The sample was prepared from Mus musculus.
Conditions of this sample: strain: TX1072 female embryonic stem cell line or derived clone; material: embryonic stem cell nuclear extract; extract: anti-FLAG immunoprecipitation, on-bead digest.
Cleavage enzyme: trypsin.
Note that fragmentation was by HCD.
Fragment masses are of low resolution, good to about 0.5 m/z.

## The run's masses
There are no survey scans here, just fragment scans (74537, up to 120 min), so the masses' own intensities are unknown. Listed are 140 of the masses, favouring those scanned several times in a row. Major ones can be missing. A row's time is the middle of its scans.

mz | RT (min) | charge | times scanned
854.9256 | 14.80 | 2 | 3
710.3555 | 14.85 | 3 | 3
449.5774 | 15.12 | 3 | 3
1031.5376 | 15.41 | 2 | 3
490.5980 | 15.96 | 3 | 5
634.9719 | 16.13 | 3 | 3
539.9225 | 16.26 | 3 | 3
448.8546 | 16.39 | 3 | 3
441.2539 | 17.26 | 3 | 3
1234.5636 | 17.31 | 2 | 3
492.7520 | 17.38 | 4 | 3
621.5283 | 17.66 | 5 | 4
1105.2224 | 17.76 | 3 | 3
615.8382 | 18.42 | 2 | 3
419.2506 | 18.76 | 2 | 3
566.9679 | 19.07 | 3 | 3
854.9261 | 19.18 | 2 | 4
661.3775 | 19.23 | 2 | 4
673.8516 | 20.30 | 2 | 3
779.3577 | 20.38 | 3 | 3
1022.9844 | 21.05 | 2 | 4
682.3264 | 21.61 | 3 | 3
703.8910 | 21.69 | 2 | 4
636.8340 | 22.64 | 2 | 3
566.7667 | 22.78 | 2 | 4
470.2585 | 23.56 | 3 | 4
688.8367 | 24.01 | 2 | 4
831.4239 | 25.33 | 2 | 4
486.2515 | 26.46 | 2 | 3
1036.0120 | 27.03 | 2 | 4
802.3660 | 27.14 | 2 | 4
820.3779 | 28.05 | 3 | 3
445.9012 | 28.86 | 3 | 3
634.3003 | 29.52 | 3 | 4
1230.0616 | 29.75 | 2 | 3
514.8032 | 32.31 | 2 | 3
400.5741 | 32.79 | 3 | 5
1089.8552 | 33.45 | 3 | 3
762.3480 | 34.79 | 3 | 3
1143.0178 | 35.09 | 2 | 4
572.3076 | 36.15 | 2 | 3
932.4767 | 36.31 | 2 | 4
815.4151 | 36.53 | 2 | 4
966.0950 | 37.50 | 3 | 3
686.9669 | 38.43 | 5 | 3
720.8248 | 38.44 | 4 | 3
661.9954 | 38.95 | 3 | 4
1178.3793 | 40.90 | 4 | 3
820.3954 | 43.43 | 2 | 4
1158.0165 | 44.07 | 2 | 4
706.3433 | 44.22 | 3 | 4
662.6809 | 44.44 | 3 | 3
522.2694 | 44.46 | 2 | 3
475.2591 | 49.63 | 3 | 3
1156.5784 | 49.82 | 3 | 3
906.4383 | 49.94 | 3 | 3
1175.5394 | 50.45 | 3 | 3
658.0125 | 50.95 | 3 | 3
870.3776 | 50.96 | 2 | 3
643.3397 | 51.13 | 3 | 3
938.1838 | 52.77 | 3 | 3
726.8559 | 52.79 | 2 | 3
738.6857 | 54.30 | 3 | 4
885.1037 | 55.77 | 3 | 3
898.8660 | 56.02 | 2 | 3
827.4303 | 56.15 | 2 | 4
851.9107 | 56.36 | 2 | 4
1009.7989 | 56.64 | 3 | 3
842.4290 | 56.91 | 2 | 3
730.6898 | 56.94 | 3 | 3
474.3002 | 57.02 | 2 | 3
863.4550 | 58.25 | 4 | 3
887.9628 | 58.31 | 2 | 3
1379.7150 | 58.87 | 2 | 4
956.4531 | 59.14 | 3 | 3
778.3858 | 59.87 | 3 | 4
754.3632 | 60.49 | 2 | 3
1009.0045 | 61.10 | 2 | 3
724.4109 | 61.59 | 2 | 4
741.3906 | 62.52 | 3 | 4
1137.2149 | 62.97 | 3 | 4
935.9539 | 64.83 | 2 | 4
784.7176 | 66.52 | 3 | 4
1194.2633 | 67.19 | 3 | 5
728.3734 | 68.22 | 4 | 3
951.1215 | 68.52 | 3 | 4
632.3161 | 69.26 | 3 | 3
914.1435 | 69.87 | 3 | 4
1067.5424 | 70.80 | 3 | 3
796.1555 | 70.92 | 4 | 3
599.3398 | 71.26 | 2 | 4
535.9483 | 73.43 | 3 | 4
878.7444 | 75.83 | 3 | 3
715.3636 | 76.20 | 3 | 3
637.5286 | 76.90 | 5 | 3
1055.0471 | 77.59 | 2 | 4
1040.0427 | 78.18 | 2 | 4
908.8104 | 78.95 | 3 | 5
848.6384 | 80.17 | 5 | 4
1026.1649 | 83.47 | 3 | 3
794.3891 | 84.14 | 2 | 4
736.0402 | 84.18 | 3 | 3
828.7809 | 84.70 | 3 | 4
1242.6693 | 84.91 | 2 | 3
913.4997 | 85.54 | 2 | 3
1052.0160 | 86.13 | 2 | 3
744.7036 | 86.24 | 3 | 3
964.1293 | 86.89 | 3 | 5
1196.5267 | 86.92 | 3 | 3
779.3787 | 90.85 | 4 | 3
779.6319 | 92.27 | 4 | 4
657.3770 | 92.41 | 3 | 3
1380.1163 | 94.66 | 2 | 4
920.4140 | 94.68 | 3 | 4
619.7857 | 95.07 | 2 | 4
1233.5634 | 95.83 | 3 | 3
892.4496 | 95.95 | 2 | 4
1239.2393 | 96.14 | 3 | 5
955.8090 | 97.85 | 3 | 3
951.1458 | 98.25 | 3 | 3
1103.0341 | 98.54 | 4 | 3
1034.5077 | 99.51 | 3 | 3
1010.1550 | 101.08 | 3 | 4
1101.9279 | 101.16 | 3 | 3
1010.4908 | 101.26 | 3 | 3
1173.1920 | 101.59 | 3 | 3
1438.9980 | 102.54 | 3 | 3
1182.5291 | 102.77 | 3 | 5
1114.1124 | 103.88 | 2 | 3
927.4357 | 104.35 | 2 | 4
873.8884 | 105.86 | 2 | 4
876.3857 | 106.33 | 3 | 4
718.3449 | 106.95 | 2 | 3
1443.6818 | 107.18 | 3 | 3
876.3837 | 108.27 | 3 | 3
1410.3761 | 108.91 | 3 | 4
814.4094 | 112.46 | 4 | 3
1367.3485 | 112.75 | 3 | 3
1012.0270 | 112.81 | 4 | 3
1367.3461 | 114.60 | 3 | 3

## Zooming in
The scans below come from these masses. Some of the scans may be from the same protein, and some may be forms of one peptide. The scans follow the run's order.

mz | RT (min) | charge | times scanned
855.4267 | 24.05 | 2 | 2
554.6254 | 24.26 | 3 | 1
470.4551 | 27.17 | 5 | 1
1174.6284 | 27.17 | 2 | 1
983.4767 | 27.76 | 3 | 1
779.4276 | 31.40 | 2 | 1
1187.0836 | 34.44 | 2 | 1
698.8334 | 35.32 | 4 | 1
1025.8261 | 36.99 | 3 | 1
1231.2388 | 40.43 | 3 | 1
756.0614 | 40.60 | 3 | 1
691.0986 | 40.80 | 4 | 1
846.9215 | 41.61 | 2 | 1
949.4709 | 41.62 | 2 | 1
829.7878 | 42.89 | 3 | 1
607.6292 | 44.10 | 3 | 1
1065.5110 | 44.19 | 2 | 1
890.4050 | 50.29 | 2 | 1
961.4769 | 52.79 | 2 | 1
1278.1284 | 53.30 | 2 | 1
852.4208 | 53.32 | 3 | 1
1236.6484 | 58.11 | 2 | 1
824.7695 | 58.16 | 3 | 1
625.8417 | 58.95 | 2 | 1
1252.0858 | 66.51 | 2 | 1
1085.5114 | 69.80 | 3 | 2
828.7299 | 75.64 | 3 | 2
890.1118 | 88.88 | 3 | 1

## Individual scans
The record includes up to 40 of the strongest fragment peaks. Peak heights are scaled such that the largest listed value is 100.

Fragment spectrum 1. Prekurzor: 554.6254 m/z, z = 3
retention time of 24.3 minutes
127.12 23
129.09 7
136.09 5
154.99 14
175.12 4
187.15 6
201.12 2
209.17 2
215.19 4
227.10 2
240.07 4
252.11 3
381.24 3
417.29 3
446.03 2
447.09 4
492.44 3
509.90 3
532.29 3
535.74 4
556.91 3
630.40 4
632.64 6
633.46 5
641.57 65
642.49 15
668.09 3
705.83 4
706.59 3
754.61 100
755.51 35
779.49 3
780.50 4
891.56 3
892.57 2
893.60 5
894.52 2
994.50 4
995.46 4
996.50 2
Identified fragments: 175.12 = y1+ | 630.40 = y6+ | 641.57 = y12++ | 705.83 = y13++ | 754.61 = y14++ | 154.99 = b2+ | 252.11 = b3+ | 381.24 = b4+ | 127.12 = a2+
Candidate peptides:
1. GPPEPPVRSDSLPASR, 90%
From: Protein Shroom4 (Shroom4, Q1W617)

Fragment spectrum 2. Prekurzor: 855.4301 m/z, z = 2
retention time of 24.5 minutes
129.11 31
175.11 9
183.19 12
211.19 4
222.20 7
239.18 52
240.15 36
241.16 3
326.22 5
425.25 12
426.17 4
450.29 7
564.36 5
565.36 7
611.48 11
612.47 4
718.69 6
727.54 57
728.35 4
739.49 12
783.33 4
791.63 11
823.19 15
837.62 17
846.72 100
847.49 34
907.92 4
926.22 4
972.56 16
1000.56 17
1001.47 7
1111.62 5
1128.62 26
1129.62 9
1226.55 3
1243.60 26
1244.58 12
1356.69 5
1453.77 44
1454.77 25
Identified fragments: 175.11 = y1+ | 425.25 = y3+ | 611.48 = y5+ | 739.49 = y6+ | 1000.56 = y8+ | 1128.62 = y9+ | 1243.60 = y10+ | 1356.69 = y11+ | 1453.77 = y12+ | 727.54 = y12++ | 791.63 = y13++ | 1111.62 = y9-NH3+ | 1226.55 = y10-NH3+ | 239.18 = b2-H2O+ | 450.29 = b4-NH3+ | 564.36 = b5-H2O+ | 565.36 = b5-NH3+ | 326.22 = a3+ | 846.72 = prec-H2O++ | 426.17 = y3+ M+1 | 612.47 = y5+ M+1 | 1001.47 = y8+ M+1 | 1129.62 = y9+ M+1 | 1244.58 = y10+ M+1 | 1454.77 = y12+ M+1
Candidate peptides:
1. QKPIDQNFQSVSYR, 99%
From: Protein Shroom4 (Shroom4, Q1W617)

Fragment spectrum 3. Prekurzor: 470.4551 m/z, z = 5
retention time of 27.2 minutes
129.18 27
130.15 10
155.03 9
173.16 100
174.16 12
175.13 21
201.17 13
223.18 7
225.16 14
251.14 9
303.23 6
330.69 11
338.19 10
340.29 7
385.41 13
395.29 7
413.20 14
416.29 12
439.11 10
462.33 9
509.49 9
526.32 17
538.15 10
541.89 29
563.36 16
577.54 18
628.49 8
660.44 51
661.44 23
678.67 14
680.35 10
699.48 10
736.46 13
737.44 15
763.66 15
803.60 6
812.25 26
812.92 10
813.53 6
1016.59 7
Identified fragments: 175.13 = y1+ | 303.23 = y2+ | 416.29 = y3+ | 563.36 = y4+ | 660.44 = y5+ | 330.69 = y5++ | 1016.59 = y8+ | 577.54 = y9++ | 678.67 = y11++ | 763.66 = y13++ | 812.25 = y14++ | 541.89 = y14+++ | 201.17 = b2+ | 173.16 = a2+ | 661.44 = y5+ M+1
Candidate peptides:
1. SLSTSHLPGLTTHNNKPFIQR, 99%
From: Protein Shroom4 (Shroom4, Q1W617)

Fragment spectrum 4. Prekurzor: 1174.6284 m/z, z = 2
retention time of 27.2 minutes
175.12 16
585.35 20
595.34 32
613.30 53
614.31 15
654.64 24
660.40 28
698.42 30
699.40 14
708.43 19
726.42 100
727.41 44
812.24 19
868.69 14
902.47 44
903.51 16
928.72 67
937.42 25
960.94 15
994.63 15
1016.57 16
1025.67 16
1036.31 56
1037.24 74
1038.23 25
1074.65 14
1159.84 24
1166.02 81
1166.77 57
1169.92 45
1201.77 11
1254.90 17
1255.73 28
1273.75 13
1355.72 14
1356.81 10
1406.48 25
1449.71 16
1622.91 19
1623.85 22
The same neutral mass as scan 3, in a different charge state and at about the same time. Shared peaks include scan 3's y1+, y5+, y8+ and y14++.
Identified fragments: 175.12 = y1+ | 660.40 = y5+ | 902.47 = y7+ | 1016.57 = y8+ | 1355.72 = y11+ | 1622.91 = y14+ | 812.24 = y14++ | 868.69 = y15++ | 937.42 = y16++ | 1074.65 = y19++ | 613.30 = b6+ | 726.42 = b7+ | 595.34 = b6-H2O+ | 708.43 = b7-H2O+ | 585.35 = a6+ | 698.42 = a7+ | 1166.02 = prec-H2O++ | 614.31 = b6+ M+1 | 727.41 = b7+ M+1 | 903.51 = y7+ M+1 | 1356.81 = y11+ M+1 | 1623.85 = y14+ M+1
Candidate peptides:
1. SLSTSHLPGLTTHNNKPFIQR, 99%
From: Protein Shroom4 (Shroom4, Q1W617)

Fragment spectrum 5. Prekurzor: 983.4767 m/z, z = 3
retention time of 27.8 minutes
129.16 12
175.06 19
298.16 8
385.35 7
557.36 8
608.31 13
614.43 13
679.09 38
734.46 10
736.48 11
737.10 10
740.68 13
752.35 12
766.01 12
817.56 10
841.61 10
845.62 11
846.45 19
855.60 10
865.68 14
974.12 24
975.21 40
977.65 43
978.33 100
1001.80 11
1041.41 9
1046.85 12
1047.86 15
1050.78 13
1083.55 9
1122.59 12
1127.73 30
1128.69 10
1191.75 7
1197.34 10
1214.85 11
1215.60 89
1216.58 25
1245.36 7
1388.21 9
Identified fragments: 175.06 = y1+ | 614.43 = y11++ | 679.09 = y12++ | 736.48 = y13++ | 975.21 = y17++ | 1083.55 = y19++ | 766.01 = y20+++ | 557.36 = b5+ | 1046.85 = b19++ | 855.60 = b23+++ | 752.35 = y6-NH3+ | 298.16 = b3-NH3+ | 129.16 = a1+ | 977.65 = prec-H2O+++
Candidate peptides:
1. RASNKPEESSVYEDENSVASMPRPLR, 90%
From: Protein Shroom4 (Shroom4, Q1W617)

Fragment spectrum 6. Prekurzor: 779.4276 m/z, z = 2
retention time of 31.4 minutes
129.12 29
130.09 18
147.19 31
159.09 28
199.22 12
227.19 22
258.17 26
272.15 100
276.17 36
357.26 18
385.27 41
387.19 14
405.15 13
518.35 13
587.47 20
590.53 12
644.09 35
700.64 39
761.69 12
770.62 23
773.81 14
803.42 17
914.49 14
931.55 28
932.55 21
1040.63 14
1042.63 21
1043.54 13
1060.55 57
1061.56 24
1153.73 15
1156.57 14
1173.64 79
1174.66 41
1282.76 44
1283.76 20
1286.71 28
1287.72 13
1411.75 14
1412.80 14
Identified fragments: 147.19 = y1+ | 276.17 = y2+ | 405.15 = y3+ | 518.35 = y4+ | 803.42 = y6+ | 931.55 = y7+ | 1060.55 = y8+ | 1173.64 = y9+ | 587.47 = y9++ | 1286.71 = y10+ | 644.09 = y10++ | 700.64 = y11++ | 159.09 = b2+ | 272.15 = b3+ | 385.27 = b4+ | 1040.63 = b9+ | 1153.73 = b10+ | 1282.76 = b11+ | 1411.75 = b12+ | 129.12 = y1-H2O+ | 258.17 = y2-H2O+ | 387.19 = y3-H2O+ | 914.49 = y7-NH3+ | 1042.63 = y8-H2O+ | 1156.57 = y9-NH3+ | 357.26 = a4+ | 770.62 = prec-H2O++ | 932.55 = y7+ M+1 | 1061.56 = y8+ M+1 | 1174.66 = y9+ M+1 | 1283.76 = b11+ M+1 | 1287.72 = y10+ M+1 | 1412.80 = b12+ M+1
Candidate peptides:
1. SALIIEQRELEEK, 99%
From: Protein Shroom4 (Shroom4, Q1W617)

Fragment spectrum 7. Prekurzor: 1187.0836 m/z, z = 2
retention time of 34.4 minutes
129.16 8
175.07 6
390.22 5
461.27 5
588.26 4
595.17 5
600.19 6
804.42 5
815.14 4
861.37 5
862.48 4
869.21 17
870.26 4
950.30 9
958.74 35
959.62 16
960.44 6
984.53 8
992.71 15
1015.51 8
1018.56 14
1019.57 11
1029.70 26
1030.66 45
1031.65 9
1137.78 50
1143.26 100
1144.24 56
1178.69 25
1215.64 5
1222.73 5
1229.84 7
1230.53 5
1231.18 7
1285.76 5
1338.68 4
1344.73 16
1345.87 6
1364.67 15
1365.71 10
Identified fragments: 390.22 = y3+ | 461.27 = y4+ | 804.42 = y7+ | 1029.70 = y9+ | 1015.51 = b9+ | 1215.64 = b11+ | 1344.73 = b12+ | 992.71 = b18++ | 129.16 = y1-H2O+ | 1345.87 = b12+ M+1
Candidate peptides:
1. SRAFSESHISLEPQNTQAWGK, 90%
From: Protein Shroom4 (Shroom4, Q1W617)

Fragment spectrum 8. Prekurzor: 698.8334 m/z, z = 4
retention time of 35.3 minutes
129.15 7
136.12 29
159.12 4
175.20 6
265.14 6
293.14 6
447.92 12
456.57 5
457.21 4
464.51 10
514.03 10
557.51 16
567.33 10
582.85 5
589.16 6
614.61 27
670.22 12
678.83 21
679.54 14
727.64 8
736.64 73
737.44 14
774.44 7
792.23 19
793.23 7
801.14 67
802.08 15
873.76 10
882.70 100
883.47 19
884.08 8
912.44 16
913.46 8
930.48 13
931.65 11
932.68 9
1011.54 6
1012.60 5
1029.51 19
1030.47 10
Against scan 5, the neutral mass is about 156.10 Da lighter. The peaks in common include scan 5's y1+, y11++, y12++ and y13++.
Identified fragments: 175.20 = y1+ | 464.51 = y8++ | 514.03 = y9++ | 557.51 = y10++ | 614.61 = y11++ | 678.83 = y12++ | 736.64 = y13++ | 801.14 = y14++ | 882.70 = y15++ | 159.12 = b2+ | 930.48 = b9+ | 1029.51 = b10+ | 884.08 = b16++ | 912.44 = b9-H2O+ | 1011.54 = b10-H2O+ | 774.44 = b14-H2O++ | 136.12 = imm(Y) | 913.46 = b9-H2O+ M+1 | 1030.47 = b10+ M+1
Candidate peptides:
1. ASNKPEESSVYEDENSVASMPRPLR, 99%
From: Protein Shroom4 (Shroom4, Q1W617)

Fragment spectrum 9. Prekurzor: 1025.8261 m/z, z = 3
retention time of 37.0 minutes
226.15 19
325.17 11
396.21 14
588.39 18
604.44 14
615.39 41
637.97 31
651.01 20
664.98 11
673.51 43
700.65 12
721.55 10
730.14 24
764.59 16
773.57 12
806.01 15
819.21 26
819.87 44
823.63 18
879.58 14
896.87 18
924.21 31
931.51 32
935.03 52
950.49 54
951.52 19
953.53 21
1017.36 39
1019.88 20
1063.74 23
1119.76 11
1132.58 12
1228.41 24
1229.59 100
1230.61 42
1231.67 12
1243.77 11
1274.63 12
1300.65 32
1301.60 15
Identified fragments: 604.44 = y5+ | 931.51 = y8+ | 1132.58 = y10+ | 1229.59 = y11+ | 615.39 = y11++ | 1300.65 = y12+ | 651.01 = y12++ | 1063.74 = y20++ | 935.03 = y26+++ | 950.49 = b8+ | 588.39 = b10++ | 1274.63 = b11+ | 637.97 = b11++ | 673.51 = b12++ | 730.14 = b13++ | 773.57 = b14++ | 924.21 = b17++ | 764.59 = b14-H2O++ | 879.58 = b16-H2O++ | 1019.88 = prec-H2O+++ | 951.52 = b8+ M+1 | 1230.61 = y11+ M+1 | 1301.60 = y12+ M+1
Candidate peptides:
1. WSPEHNAQPQVALSTEAPSNPDDSKELK, 90%
From: Protein Shroom4 (Shroom4, Q1W617)

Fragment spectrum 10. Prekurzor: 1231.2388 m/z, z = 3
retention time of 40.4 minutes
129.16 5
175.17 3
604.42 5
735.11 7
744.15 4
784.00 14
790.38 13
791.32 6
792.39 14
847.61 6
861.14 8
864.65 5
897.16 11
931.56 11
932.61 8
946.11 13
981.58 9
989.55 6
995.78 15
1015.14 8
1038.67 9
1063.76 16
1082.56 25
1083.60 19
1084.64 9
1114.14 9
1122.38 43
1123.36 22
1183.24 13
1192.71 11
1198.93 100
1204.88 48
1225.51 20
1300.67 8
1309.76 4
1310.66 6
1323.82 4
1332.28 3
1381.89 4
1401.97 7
Compared with scan 9, the neutral mass is about 616.24 Da heavier. Recurring here: that scan's y5+, y8+, y12+ and y20++. Shifted by that mass, divided by the ion's charge: scan 9's b11++ to 946.11 (b15++ here), b12++ to 981.58 (b16++ here).
Identified fragments: 604.42 = y5+ | 931.56 = y8+ | 1300.67 = y12+ | 1015.14 = y19++ | 1063.76 = y20++ | 1401.97 = y26++ | 784.00 = b12++ | 946.11 = b15++ | 981.58 = b16++ | 129.16 = y1-H2O+ | 792.39 = b6-H3PO4+ | 735.11 = b12-H3PO4++ | 847.61 = b14-H3PO4++ | 897.16 = b15-H3PO4++ | 1183.24 = b21-H3PO4++ | 1332.28 = b24-H3PO4++ | 1198.93 = prec-H3PO4+++
Candidate peptides:
1. GHWRWS[+79.9663]PEHNAQPQVALSTEAPSNPDDSKELK, 80%
2. something else, 20%
From: Protein Shroom4 (Shroom4, Q1W617), if the peptide is right

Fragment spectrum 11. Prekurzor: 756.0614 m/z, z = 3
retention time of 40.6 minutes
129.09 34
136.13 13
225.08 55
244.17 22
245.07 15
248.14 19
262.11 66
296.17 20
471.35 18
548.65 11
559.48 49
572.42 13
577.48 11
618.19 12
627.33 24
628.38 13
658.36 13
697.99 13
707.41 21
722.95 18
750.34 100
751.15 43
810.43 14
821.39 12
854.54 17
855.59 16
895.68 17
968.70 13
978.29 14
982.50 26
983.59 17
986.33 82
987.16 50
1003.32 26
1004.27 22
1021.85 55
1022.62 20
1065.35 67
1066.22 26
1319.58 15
Identified fragments: 262.11 = y2+ | 627.33 = y5+ | 854.54 = y7+ | 982.50 = y8+ | 1319.58 = y11+ | 986.33 = y17++ | 1021.85 = y18++ | 1065.35 = y19++ | 225.08 = b2+ | 296.17 = b3+ | 1003.32 = b18++ | 244.17 = y2-H2O+ | 577.48 = b11-H2O++ | 697.99 = b13-H2O++ or b19+++ | 750.34 = prec-H2O+++ | 628.38 = y5+ M+1 | 983.59 = y8+ M+1
Candidate peptides:
1. HSAPEQLLASHLQQVHLDSR, 90%
From: Protein Shroom4 (Shroom4, Q1W617)

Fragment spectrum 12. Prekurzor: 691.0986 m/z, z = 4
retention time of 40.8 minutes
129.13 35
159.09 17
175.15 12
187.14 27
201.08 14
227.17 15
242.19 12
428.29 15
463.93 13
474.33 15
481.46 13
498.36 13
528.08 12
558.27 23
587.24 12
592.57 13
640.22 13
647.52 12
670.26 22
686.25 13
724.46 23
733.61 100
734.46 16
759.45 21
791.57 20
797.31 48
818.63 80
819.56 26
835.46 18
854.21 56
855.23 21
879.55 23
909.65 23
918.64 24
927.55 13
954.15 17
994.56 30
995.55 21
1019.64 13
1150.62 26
Identified fragments: 474.33 = y4+ | 879.55 = y7+ | 994.56 = y8+ | 1150.62 = y10+ | 733.61 = y13++ | 818.63 = y15++ | 854.21 = y16++ | 918.64 = y17++ | 954.15 = y18++ | 1019.64 = y19++ | 242.19 = b2+ | 498.36 = b4+ | 724.46 = b6+ | 428.29 = b7++ | 463.93 = b8++ | 592.57 = b11++ | 129.13 = y1-H2O+ | 909.65 = y17-H2O++ | 797.31 = b15-H2O++ | 995.55 = y8+ M+1
Candidate peptides:
1. LKQQPEMAEAGLGEEGVDYELAQKK, 99%
From: Protein Shroom4 (Shroom4, Q1W617)

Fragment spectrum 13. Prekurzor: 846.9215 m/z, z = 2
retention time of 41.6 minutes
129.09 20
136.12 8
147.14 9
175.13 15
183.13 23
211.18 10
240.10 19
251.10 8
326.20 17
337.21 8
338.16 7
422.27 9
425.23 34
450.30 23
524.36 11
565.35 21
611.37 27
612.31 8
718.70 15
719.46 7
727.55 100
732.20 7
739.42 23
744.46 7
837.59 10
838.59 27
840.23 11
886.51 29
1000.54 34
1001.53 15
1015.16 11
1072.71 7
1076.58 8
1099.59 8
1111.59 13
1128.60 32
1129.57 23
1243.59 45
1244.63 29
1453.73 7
Against scan 2, this peptide measures about 17.02 Da lighter. Shared peaks include scan 2's y3+, y5+, y6+, y8+, y9+, y10+, y12+ and y12++.
Identified fragments: 175.13 = y1+ | 425.23 = y3+ | 524.36 = y4+ | 611.37 = y5+ | 739.42 = y6+ | 886.51 = y7+ | 1000.54 = y8+ | 1128.60 = y9+ | 1243.59 = y10+ | 1453.73 = y12+ | 727.55 = y12++ | 240.10 = b2+ | 337.21 = b3+ | 450.30 = b4+ | 565.35 = b5+ | 1111.59 = y9-NH3+ | 422.27 = a4+ | 136.12 = imm(Y) | 612.31 = y5+ M+1 | 1001.53 = y8+ M+1 | 1129.57 = y9+ M+1 | 1244.63 = y10+ M+1
Candidate peptides:
1. [-17.0265]-QKPIDQNFQSVSYR, 99%
From: Protein Shroom4 (Shroom4, Q1W617)

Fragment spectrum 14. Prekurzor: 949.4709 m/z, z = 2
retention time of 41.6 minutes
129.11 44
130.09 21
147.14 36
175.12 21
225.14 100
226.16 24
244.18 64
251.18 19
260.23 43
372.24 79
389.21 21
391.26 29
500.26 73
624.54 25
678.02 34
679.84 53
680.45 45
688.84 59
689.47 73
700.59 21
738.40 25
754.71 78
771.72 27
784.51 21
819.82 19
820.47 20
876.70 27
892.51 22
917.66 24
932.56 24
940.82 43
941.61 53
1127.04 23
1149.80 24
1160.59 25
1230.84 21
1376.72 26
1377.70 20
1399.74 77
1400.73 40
Identified fragments: 147.14 = y1+ | 260.23 = y2+ | 391.26 = y3+ | 738.40 = y6+ | 251.18 = b2+ | 1160.59 = b9+ | 624.54 = b10++ | 1376.72 = b11+ | 688.84 = b11++ | 819.82 = b13++ | 876.70 = b14++ | 129.11 = y1-H2O+ | 940.82 = prec-H2O++ | 1377.70 = b11+ M+1
Candidate peptides:
1. LHNDRVYYVSEMMLK, 99%
From: 60S ribosome subunit biogenesis protein NIP7 homolog (Nip7, Q9CXK8)

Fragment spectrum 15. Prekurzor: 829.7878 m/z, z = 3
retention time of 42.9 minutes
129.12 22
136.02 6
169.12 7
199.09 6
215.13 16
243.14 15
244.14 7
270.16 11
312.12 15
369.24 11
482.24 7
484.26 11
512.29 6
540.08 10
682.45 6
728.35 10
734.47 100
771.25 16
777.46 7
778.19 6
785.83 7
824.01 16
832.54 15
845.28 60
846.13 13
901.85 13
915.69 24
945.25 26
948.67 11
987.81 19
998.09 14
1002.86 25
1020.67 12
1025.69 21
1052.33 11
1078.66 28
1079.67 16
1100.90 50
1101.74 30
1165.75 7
Identified fragments: 369.24 = y3+ | 482.24 = y4+ | 682.45 = y6+ | 1078.66 = y10+ | 540.08 = y10++ | 845.28 = y15++ | 901.85 = y16++ | 1002.86 = y18++ | 1052.33 = y19++ | 1100.90 = y20++ | 734.47 = y20+++ | 777.46 = y21+++ | 484.26 = b5+ | 270.16 = b3-H2O+ | 945.25 = y17++ or b18-H2O++ | 824.01 = prec-H2O+++ | 1079.67 = y10+ M+1
Candidate peptides:
1. ASEPVDSLPQKEKPGLETVLPPR, 90%
From: Protein Shroom4 (Shroom4, Q1W617)

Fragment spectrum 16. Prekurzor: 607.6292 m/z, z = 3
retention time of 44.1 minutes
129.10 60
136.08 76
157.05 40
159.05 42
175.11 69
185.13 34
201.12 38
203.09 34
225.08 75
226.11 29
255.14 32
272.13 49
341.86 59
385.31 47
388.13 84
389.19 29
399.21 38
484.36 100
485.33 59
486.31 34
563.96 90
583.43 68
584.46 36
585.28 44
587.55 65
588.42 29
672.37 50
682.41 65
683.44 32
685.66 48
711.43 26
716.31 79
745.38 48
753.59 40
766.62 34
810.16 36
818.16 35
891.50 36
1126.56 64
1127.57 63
Identified fragments: 175.11 = y1+ | 272.13 = y2+ | 385.31 = y3+ | 585.28 = y5+ | 201.12 = b2+ | 136.08 = imm(Y)
Candidate peptides:
1. AENMHM[+15.9949]TELYLSLPR, 75%
2. something else, 25%

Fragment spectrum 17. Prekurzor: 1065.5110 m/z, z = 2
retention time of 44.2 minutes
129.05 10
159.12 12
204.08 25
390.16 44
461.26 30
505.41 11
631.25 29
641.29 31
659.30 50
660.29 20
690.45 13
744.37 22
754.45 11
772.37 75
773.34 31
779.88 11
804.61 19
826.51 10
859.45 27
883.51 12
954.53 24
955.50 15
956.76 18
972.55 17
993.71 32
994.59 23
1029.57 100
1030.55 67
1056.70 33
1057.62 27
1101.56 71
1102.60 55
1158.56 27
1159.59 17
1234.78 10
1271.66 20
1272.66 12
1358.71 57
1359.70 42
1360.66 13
Compared with scan 7, this peptide measures about 243.15 Da lighter. The peaks in common include scan 7's y3+, y4+ and y9+. Moved by the same mass: scan 7's b9+ to 772.37 (b7+ here), b11+ to 972.55 (b9+ here), b12+ to 1101.56 (b10+ here).
Identified fragments: 204.08 = y2+ | 390.16 = y3+ | 461.26 = y4+ | 690.45 = y6+ | 1029.57 = y9+ | 1158.56 = y10+ | 1271.66 = y11+ | 1358.71 = y12+ | 956.76 = y17++ | 659.30 = b6+ | 772.37 = b7+ | 859.45 = b8+ | 972.55 = b9+ | 1101.56 = b10+ | 129.05 = y1-H2O+ | 641.29 = b6-H2O+ | 754.45 = b7-H2O+ | 954.53 = b9-H2O+ | 631.25 = a6+ | 744.37 = a7+ | 1056.70 = prec-H2O++ | 159.12 = imm(W) | 660.29 = b6+ M+1 | 773.34 = b7+ M+1 | 955.50 = b9-H2O+ M+1 | 1030.55 = y9+ M+1 | 1102.60 = b10+ M+1 | 1159.59 = y10+ M+1 | 1272.66 = y11+ M+1 | 1359.70 = y12+ M+1
Candidate peptides:
1. AFSESHISLEPQNTQAWGK, 90%
From: Protein Shroom4 (Shroom4, Q1W617)

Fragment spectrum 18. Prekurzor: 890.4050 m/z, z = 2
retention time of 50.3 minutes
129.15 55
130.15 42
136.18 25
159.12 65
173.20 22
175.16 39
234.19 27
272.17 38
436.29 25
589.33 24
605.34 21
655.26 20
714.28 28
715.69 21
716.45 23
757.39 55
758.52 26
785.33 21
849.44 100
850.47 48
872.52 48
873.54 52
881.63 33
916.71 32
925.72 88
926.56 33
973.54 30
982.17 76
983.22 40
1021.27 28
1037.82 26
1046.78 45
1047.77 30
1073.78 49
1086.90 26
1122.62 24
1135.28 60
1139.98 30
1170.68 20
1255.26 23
Identified fragments: no ion series assigned
Candidate peptides: no confident match

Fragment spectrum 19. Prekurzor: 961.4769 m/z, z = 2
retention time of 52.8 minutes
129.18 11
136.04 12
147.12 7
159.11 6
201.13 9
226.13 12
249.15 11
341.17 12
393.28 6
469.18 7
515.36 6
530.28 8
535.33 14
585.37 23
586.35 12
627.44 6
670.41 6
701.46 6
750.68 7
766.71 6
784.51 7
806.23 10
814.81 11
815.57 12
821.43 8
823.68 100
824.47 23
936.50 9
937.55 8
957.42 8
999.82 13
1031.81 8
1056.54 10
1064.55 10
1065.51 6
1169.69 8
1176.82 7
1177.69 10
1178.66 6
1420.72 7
Identified fragments: 147.12 = y1+ | 393.28 = y3+ | 530.28 = y4+ | 821.43 = y6+ | 936.50 = y7+ | 1064.55 = y8+ | 1177.69 = y9+ | 1420.72 = y11+ | 823.68 = y13++ | 129.18 = y1-H2O+ | 249.15 = a2+ | 1065.51 = y8+ M+1 | 1178.66 = y9+ M+1
Candidate peptides:
1. YLPQDQLQDYQHFVK, 99%
From: Protein Shroom4 (Shroom4, Q1W617)

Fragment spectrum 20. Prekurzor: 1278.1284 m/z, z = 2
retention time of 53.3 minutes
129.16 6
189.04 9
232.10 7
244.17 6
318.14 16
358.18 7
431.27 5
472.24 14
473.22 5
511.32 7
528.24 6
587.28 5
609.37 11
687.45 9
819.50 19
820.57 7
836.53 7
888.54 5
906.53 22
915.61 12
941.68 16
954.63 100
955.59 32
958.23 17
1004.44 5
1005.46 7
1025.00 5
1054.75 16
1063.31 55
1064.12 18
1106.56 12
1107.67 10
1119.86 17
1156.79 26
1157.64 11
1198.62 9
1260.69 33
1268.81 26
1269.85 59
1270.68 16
Identified fragments: 244.17 = y2+ | 358.18 = y3+ | 472.24 = y4+ | 609.37 = y5+ | 819.50 = y7+ | 906.53 = y8+ | 1106.56 = y10+ | 958.23 = y17++ | 1063.31 = y19++ | 1119.86 = y20++ | 189.04 = b2+ | 318.14 = b3+ | 431.27 = b4+ | 528.24 = b5+ | 1156.79 = b21++ | 129.16 = y1-H2O+ | 888.54 = y8-H2O+ | 511.32 = b5-NH3+ | 473.22 = y4+ M+1 | 820.57 = y7+ M+1 | 1107.67 = y10+ M+1
Candidate peptides:
1. GMELPIGQDGHQWTVSPLHNNPK, 99%
From: Protein Shroom4 (Shroom4, Q1W617)

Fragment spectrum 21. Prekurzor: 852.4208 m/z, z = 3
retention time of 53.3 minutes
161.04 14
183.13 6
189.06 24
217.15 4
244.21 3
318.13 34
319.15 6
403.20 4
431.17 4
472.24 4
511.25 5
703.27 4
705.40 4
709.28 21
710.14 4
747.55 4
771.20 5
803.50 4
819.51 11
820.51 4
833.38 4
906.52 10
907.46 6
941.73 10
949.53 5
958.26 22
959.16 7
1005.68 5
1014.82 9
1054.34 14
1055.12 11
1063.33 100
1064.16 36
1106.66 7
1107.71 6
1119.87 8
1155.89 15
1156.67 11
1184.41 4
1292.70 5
Same neutral mass as scan 20, in a different charge state and at about the same time. The peaks in common include scan 20's y2+, y4+, y7+, y8+, y10+, y17++, y19++ and y20++.
Identified fragments: 244.21 = y2+ | 472.24 = y4+ | 819.51 = y7+ | 906.52 = y8+ | 1106.66 = y10+ | 1292.70 = y11+ | 958.26 = y17++ | 1014.82 = y18++ | 1063.33 = y19++ | 709.28 = y19+++ | 1119.87 = y20++ | 1184.41 = y21++ | 189.06 = b2+ | 318.13 = b3+ | 431.17 = b4+ | 705.40 = y6-NH3+ | 1054.34 = y19-H2O++ | 161.04 = a2+ | 820.51 = y7+ M+1 | 907.46 = y8+ M+1
Candidate peptides:
1. GMELPIGQDGHQWTVSPLHNNPK, 99%
From: Protein Shroom4 (Shroom4, Q1W617)

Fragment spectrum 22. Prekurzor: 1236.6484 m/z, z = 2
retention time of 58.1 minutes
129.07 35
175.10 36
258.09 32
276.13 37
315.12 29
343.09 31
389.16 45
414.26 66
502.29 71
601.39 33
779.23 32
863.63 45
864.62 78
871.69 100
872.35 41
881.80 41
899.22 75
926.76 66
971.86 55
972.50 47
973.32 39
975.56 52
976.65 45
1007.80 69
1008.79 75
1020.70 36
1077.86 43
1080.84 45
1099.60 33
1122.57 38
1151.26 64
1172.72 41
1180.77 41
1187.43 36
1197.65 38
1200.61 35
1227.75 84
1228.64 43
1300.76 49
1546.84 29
Identified fragments: 276.13 = y2+ | 389.16 = y3+ | 502.29 = y4+ | 601.39 = y5+ | 971.86 = y8+ | 1099.60 = y9+ | 1300.76 = y11+ | 1122.57 = y20++ | 1187.43 = y21++ | 343.09 = b3+ | 414.26 = b4+ | 1172.72 = b11+ | 129.07 = y1-H2O+ | 315.12 = a3+ | 1227.75 = prec-H2O++
Candidate peptides:
1. VENALNSIDSESNQEKLVLIEK, 99%
From: Protein Shroom4 (Shroom4, Q1W617)

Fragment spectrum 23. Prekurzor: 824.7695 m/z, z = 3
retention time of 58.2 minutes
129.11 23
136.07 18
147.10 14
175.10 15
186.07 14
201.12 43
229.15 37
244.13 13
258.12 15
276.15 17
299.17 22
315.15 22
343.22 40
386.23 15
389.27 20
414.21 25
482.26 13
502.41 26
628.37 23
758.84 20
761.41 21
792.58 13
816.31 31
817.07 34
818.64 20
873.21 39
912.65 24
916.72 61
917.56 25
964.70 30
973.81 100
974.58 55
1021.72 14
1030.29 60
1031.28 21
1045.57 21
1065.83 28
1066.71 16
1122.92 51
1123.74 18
The same neutral mass as scan 22, at another charge and at about the same time. Recurring here: that scan's b3+, b4+, y2+, y3+, y4+ and y20++.
Identified fragments: 147.10 = y1+ | 276.15 = y2+ | 389.27 = y3+ | 502.41 = y4+ | 758.84 = y13++ | 873.21 = y15++ | 916.72 = y16++ | 973.81 = y17++ | 1030.29 = y18++ | 1065.83 = y19++ | 1122.92 = y20++ | 229.15 = b2+ | 343.22 = b3+ | 414.21 = b4+ | 129.11 = y1-H2O+ | 258.12 = y2-H2O+ | 964.70 = y17-H2O++ | 201.12 = a2+ | 315.15 = a3+ | 386.23 = a4+ | 816.31 = b15++ or y14++
Candidate peptides:
1. VENALNSIDSESNQEKLVLIEK, 99%
From: Protein Shroom4 (Shroom4, Q1W617)

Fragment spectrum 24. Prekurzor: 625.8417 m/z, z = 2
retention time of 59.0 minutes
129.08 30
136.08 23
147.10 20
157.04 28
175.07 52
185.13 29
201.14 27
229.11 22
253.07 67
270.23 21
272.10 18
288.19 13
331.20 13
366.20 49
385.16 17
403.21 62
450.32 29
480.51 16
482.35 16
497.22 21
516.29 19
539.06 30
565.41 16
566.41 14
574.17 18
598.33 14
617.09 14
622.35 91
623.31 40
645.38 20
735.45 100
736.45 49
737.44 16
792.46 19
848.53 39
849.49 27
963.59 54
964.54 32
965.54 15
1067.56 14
Identified fragments: 450.32 = y3+ | 565.41 = y4+ | 622.35 = y5+ | 735.45 = y6+ | 848.53 = y7+ | 963.59 = y8+ | 482.35 = y8++ | 288.19 = b3+ | 403.21 = b4+ | 516.29 = b5+ | 157.04 = b2-H2O+ | 270.23 = b3-H2O+ | 385.16 = b4-H2O+ | 147.10 = a2+ | 175.07 = b2+ or y1+ | 539.06 = y9++ or b10++ | 617.09 = prec-H2O++ | 623.31 = y5+ M+1 | 736.45 = y6+ M+1 | 849.49 = y7+ M+1 | 964.54 = y8+ M+1
Candidate peptides:
1. SSLDILGDFKR, 99%
From: Protein Shroom4 (Shroom4, Q1W617)

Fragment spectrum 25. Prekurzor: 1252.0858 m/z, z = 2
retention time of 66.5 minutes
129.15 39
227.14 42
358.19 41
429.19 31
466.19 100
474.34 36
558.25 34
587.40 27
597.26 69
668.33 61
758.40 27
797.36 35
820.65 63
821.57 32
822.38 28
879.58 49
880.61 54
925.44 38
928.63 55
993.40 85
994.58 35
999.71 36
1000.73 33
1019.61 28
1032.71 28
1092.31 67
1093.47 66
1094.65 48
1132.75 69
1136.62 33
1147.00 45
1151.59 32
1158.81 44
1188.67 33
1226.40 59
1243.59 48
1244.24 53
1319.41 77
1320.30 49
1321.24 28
Against scan 12, the neutral mass is about 258.21 Da lighter. Recurring here: scan 12's y4+, y7+, y8+ and y19++. Shifted by that mass: scan 12's b6+ to 466.19 (b4+ here).
Identified fragments: 474.34 = y4+ | 587.40 = y5+ | 879.58 = y7+ | 994.58 = y8+ | 1019.61 = y19++ | 1132.75 = y21++ | 466.19 = b4+ | 597.26 = b5+ | 668.33 = b6+ | 797.36 = b7+ | 925.44 = b9+ | 129.15 = y1-H2O+
Candidate peptides:
1. [-17.0265]-QQPEMAEAGLGEEGVDYELAQKK, 99%
From: Protein Shroom4 (Shroom4, Q1W617)

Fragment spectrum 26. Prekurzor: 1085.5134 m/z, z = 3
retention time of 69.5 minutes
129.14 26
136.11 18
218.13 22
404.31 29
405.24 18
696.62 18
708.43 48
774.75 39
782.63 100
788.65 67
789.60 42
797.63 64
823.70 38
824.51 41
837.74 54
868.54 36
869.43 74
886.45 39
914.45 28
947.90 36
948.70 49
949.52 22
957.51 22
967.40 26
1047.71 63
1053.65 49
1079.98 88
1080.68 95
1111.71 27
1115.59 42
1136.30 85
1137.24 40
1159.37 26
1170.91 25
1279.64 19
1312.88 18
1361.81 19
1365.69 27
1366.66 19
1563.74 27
Identified fragments: 218.13 = y2+ | 404.31 = y4+ | 957.51 = y8+ | 1115.59 = y10+ | 1365.69 = y12+ | 782.63 = y14++ | 1136.30 = y22++ | 1361.81 = y25++ | 129.14 = y1-H2O+ | 1170.91 = y23-H3PO4++ | 797.63 = b15-H3PO4++ | 788.65 = b22-H3PO4+++ | 967.40 = b7-NH3+ or y27-H3PO4+++ | 1312.88 = b23++ or y25-H3PO4++ | 1563.74 = y14+ or y28++ | 136.11 = imm(Y) | 1366.66 = y12+ M+1
Candidate peptides:
1. QEFQHFS[+79.9663]PPKGASGIPTSYSAYYNISVAK, 75%
2. something else, 25%
From: Protein Shroom4 (Shroom4, Q1W617), if the peptide is right

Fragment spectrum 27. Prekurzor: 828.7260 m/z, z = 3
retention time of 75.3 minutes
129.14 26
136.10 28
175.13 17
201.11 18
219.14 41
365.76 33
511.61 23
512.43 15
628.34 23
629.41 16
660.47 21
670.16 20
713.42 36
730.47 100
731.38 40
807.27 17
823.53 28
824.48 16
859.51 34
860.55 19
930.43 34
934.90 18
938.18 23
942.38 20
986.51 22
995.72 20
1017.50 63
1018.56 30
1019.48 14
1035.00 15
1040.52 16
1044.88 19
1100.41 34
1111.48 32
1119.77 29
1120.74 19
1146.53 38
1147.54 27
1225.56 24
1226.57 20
Identified fragments: 175.13 = y1+ | 730.47 = y6+ | 365.76 = y6++ | 859.51 = y7+ | 930.43 = y8+ | 1017.50 = y9+ | 1146.53 = y10+ | 1044.88 = y19++ | 713.42 = b7+ | 1040.52 = b10+ | 1111.48 = b11+ | 1225.56 = b12+ | 670.16 = b13++ | 731.38 = y6+ M+1 | 860.55 = y7+ M+1 | 1018.56 = y9+ M+1 | 1147.54 = y10+ M+1 | 1226.57 = b12+ M+1
Candidate peptides:
1. LGPQDSDPTEANLESAEPELCIR, 99%
From: Inverted formin-2 (Inf2, Q0GNC1)

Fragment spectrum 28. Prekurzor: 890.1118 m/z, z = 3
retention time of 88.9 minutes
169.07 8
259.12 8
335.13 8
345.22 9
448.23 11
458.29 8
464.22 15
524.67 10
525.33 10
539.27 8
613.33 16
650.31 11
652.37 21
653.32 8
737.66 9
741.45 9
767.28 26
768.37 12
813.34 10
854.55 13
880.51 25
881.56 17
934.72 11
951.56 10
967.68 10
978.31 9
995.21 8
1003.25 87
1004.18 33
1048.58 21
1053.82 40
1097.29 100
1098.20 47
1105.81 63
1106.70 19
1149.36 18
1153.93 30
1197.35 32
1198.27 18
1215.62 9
Identified fragments: 539.27 = y4+ | 652.37 = y5+ | 767.28 = y6+ | 880.51 = y7+ | 951.56 = y8+ | 1048.58 = y9+ | 1003.25 = y17++ | 1053.82 = y18++ | 1097.29 = y19++ | 1153.93 = y20++ | 1197.35 = y21++ | 259.12 = b3-NH3+ | 345.22 = b4-H2O+ | 458.29 = b5-H2O+ | 335.13 = a4+ | 448.23 = a5+ | 653.32 = y5+ M+1 | 768.37 = y6+ M+1 | 881.56 = y7+ M+1
Candidate peptides:
1. AGFSLSTPFRPCIENPALDLSNYR, 90%
From: Protein Shroom4 (Shroom4, Q1W617)

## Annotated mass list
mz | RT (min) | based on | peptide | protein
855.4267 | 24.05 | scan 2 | QKPIDQNFQSVSYR | Shroom4
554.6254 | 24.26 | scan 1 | GPPEPPVRSDSLPASR | Shroom4
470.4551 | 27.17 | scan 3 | SLSTSHLPGLTTHNNKPFIQR | Shroom4
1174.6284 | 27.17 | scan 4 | SLSTSHLPGLTTHNNKPFIQR | Shroom4
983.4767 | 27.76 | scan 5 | RASNKPEESSVYEDENSVASMPRPLR | Shroom4
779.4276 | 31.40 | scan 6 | SALIIEQRELEEK | Shroom4
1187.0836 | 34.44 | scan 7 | SRAFSESHISLEPQNTQAWGK | Shroom4
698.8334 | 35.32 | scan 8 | ASNKPEESSVYEDENSVASMPRPLR | Shroom4
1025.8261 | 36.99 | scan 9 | WSPEHNAQPQVALSTEAPSNPDDSKELK | Shroom4
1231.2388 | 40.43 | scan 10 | GHWRWS[+79.9663]PEHNAQPQVALSTEAPSNPDDSKELK (uncertain) | Shroom4, if the peptide is right
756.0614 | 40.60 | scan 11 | HSAPEQLLASHLQQVHLDSR | Shroom4
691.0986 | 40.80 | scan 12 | LKQQPEMAEAGLGEEGVDYELAQKK | Shroom4
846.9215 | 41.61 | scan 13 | [-17.0265]-QKPIDQNFQSVSYR | Shroom4
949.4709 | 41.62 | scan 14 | LHNDRVYYVSEMMLK | Nip7
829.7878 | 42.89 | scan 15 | ASEPVDSLPQKEKPGLETVLPPR | Shroom4
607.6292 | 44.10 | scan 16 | AENMHM[+15.9949]TELYLSLPR (uncertain) | -
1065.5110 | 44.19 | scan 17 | AFSESHISLEPQNTQAWGK | Shroom4
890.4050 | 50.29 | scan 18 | unknown | -
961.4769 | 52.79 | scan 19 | YLPQDQLQDYQHFVK | Shroom4
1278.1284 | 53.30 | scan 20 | GMELPIGQDGHQWTVSPLHNNPK | Shroom4
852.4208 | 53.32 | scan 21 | GMELPIGQDGHQWTVSPLHNNPK | Shroom4
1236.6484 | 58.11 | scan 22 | VENALNSIDSESNQEKLVLIEK | Shroom4
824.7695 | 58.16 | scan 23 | VENALNSIDSESNQEKLVLIEK | Shroom4
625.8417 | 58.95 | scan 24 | SSLDILGDFKR | Shroom4
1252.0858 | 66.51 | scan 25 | [-17.0265]-QQPEMAEAGLGEEGVDYELAQKK | Shroom4
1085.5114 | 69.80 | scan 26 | QEFQHFS[+79.9663]PPKGASGIPTSYSAYYNISVAK (uncertain) | Shroom4, if the peptide is right
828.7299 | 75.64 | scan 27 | LGPQDSDPTEANLESAEPELCIR | Inf2
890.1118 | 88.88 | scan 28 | AGFSLSTPFRPCIENPALDLSNYR | Shroom4

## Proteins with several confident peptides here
- Scans 1, 2, 3, 4, 5, 6, 7, 8, 9, 11, 12, 13, 15, 17, 19, 20, 21, 22, 23, 24, 25 and 28: 18 peptides of Protein Shroom4 (Shroom4, Q1W617). These scans cover residues 272-287, 298-320, 411-430, 434-456, 721-748, 776-810, 984-1007, 1010-1066, 1272-1296, 1371-1392, 1424-1438 and 1441-1453 of its 1475 residues. Scans 10 and 26 may belong here too.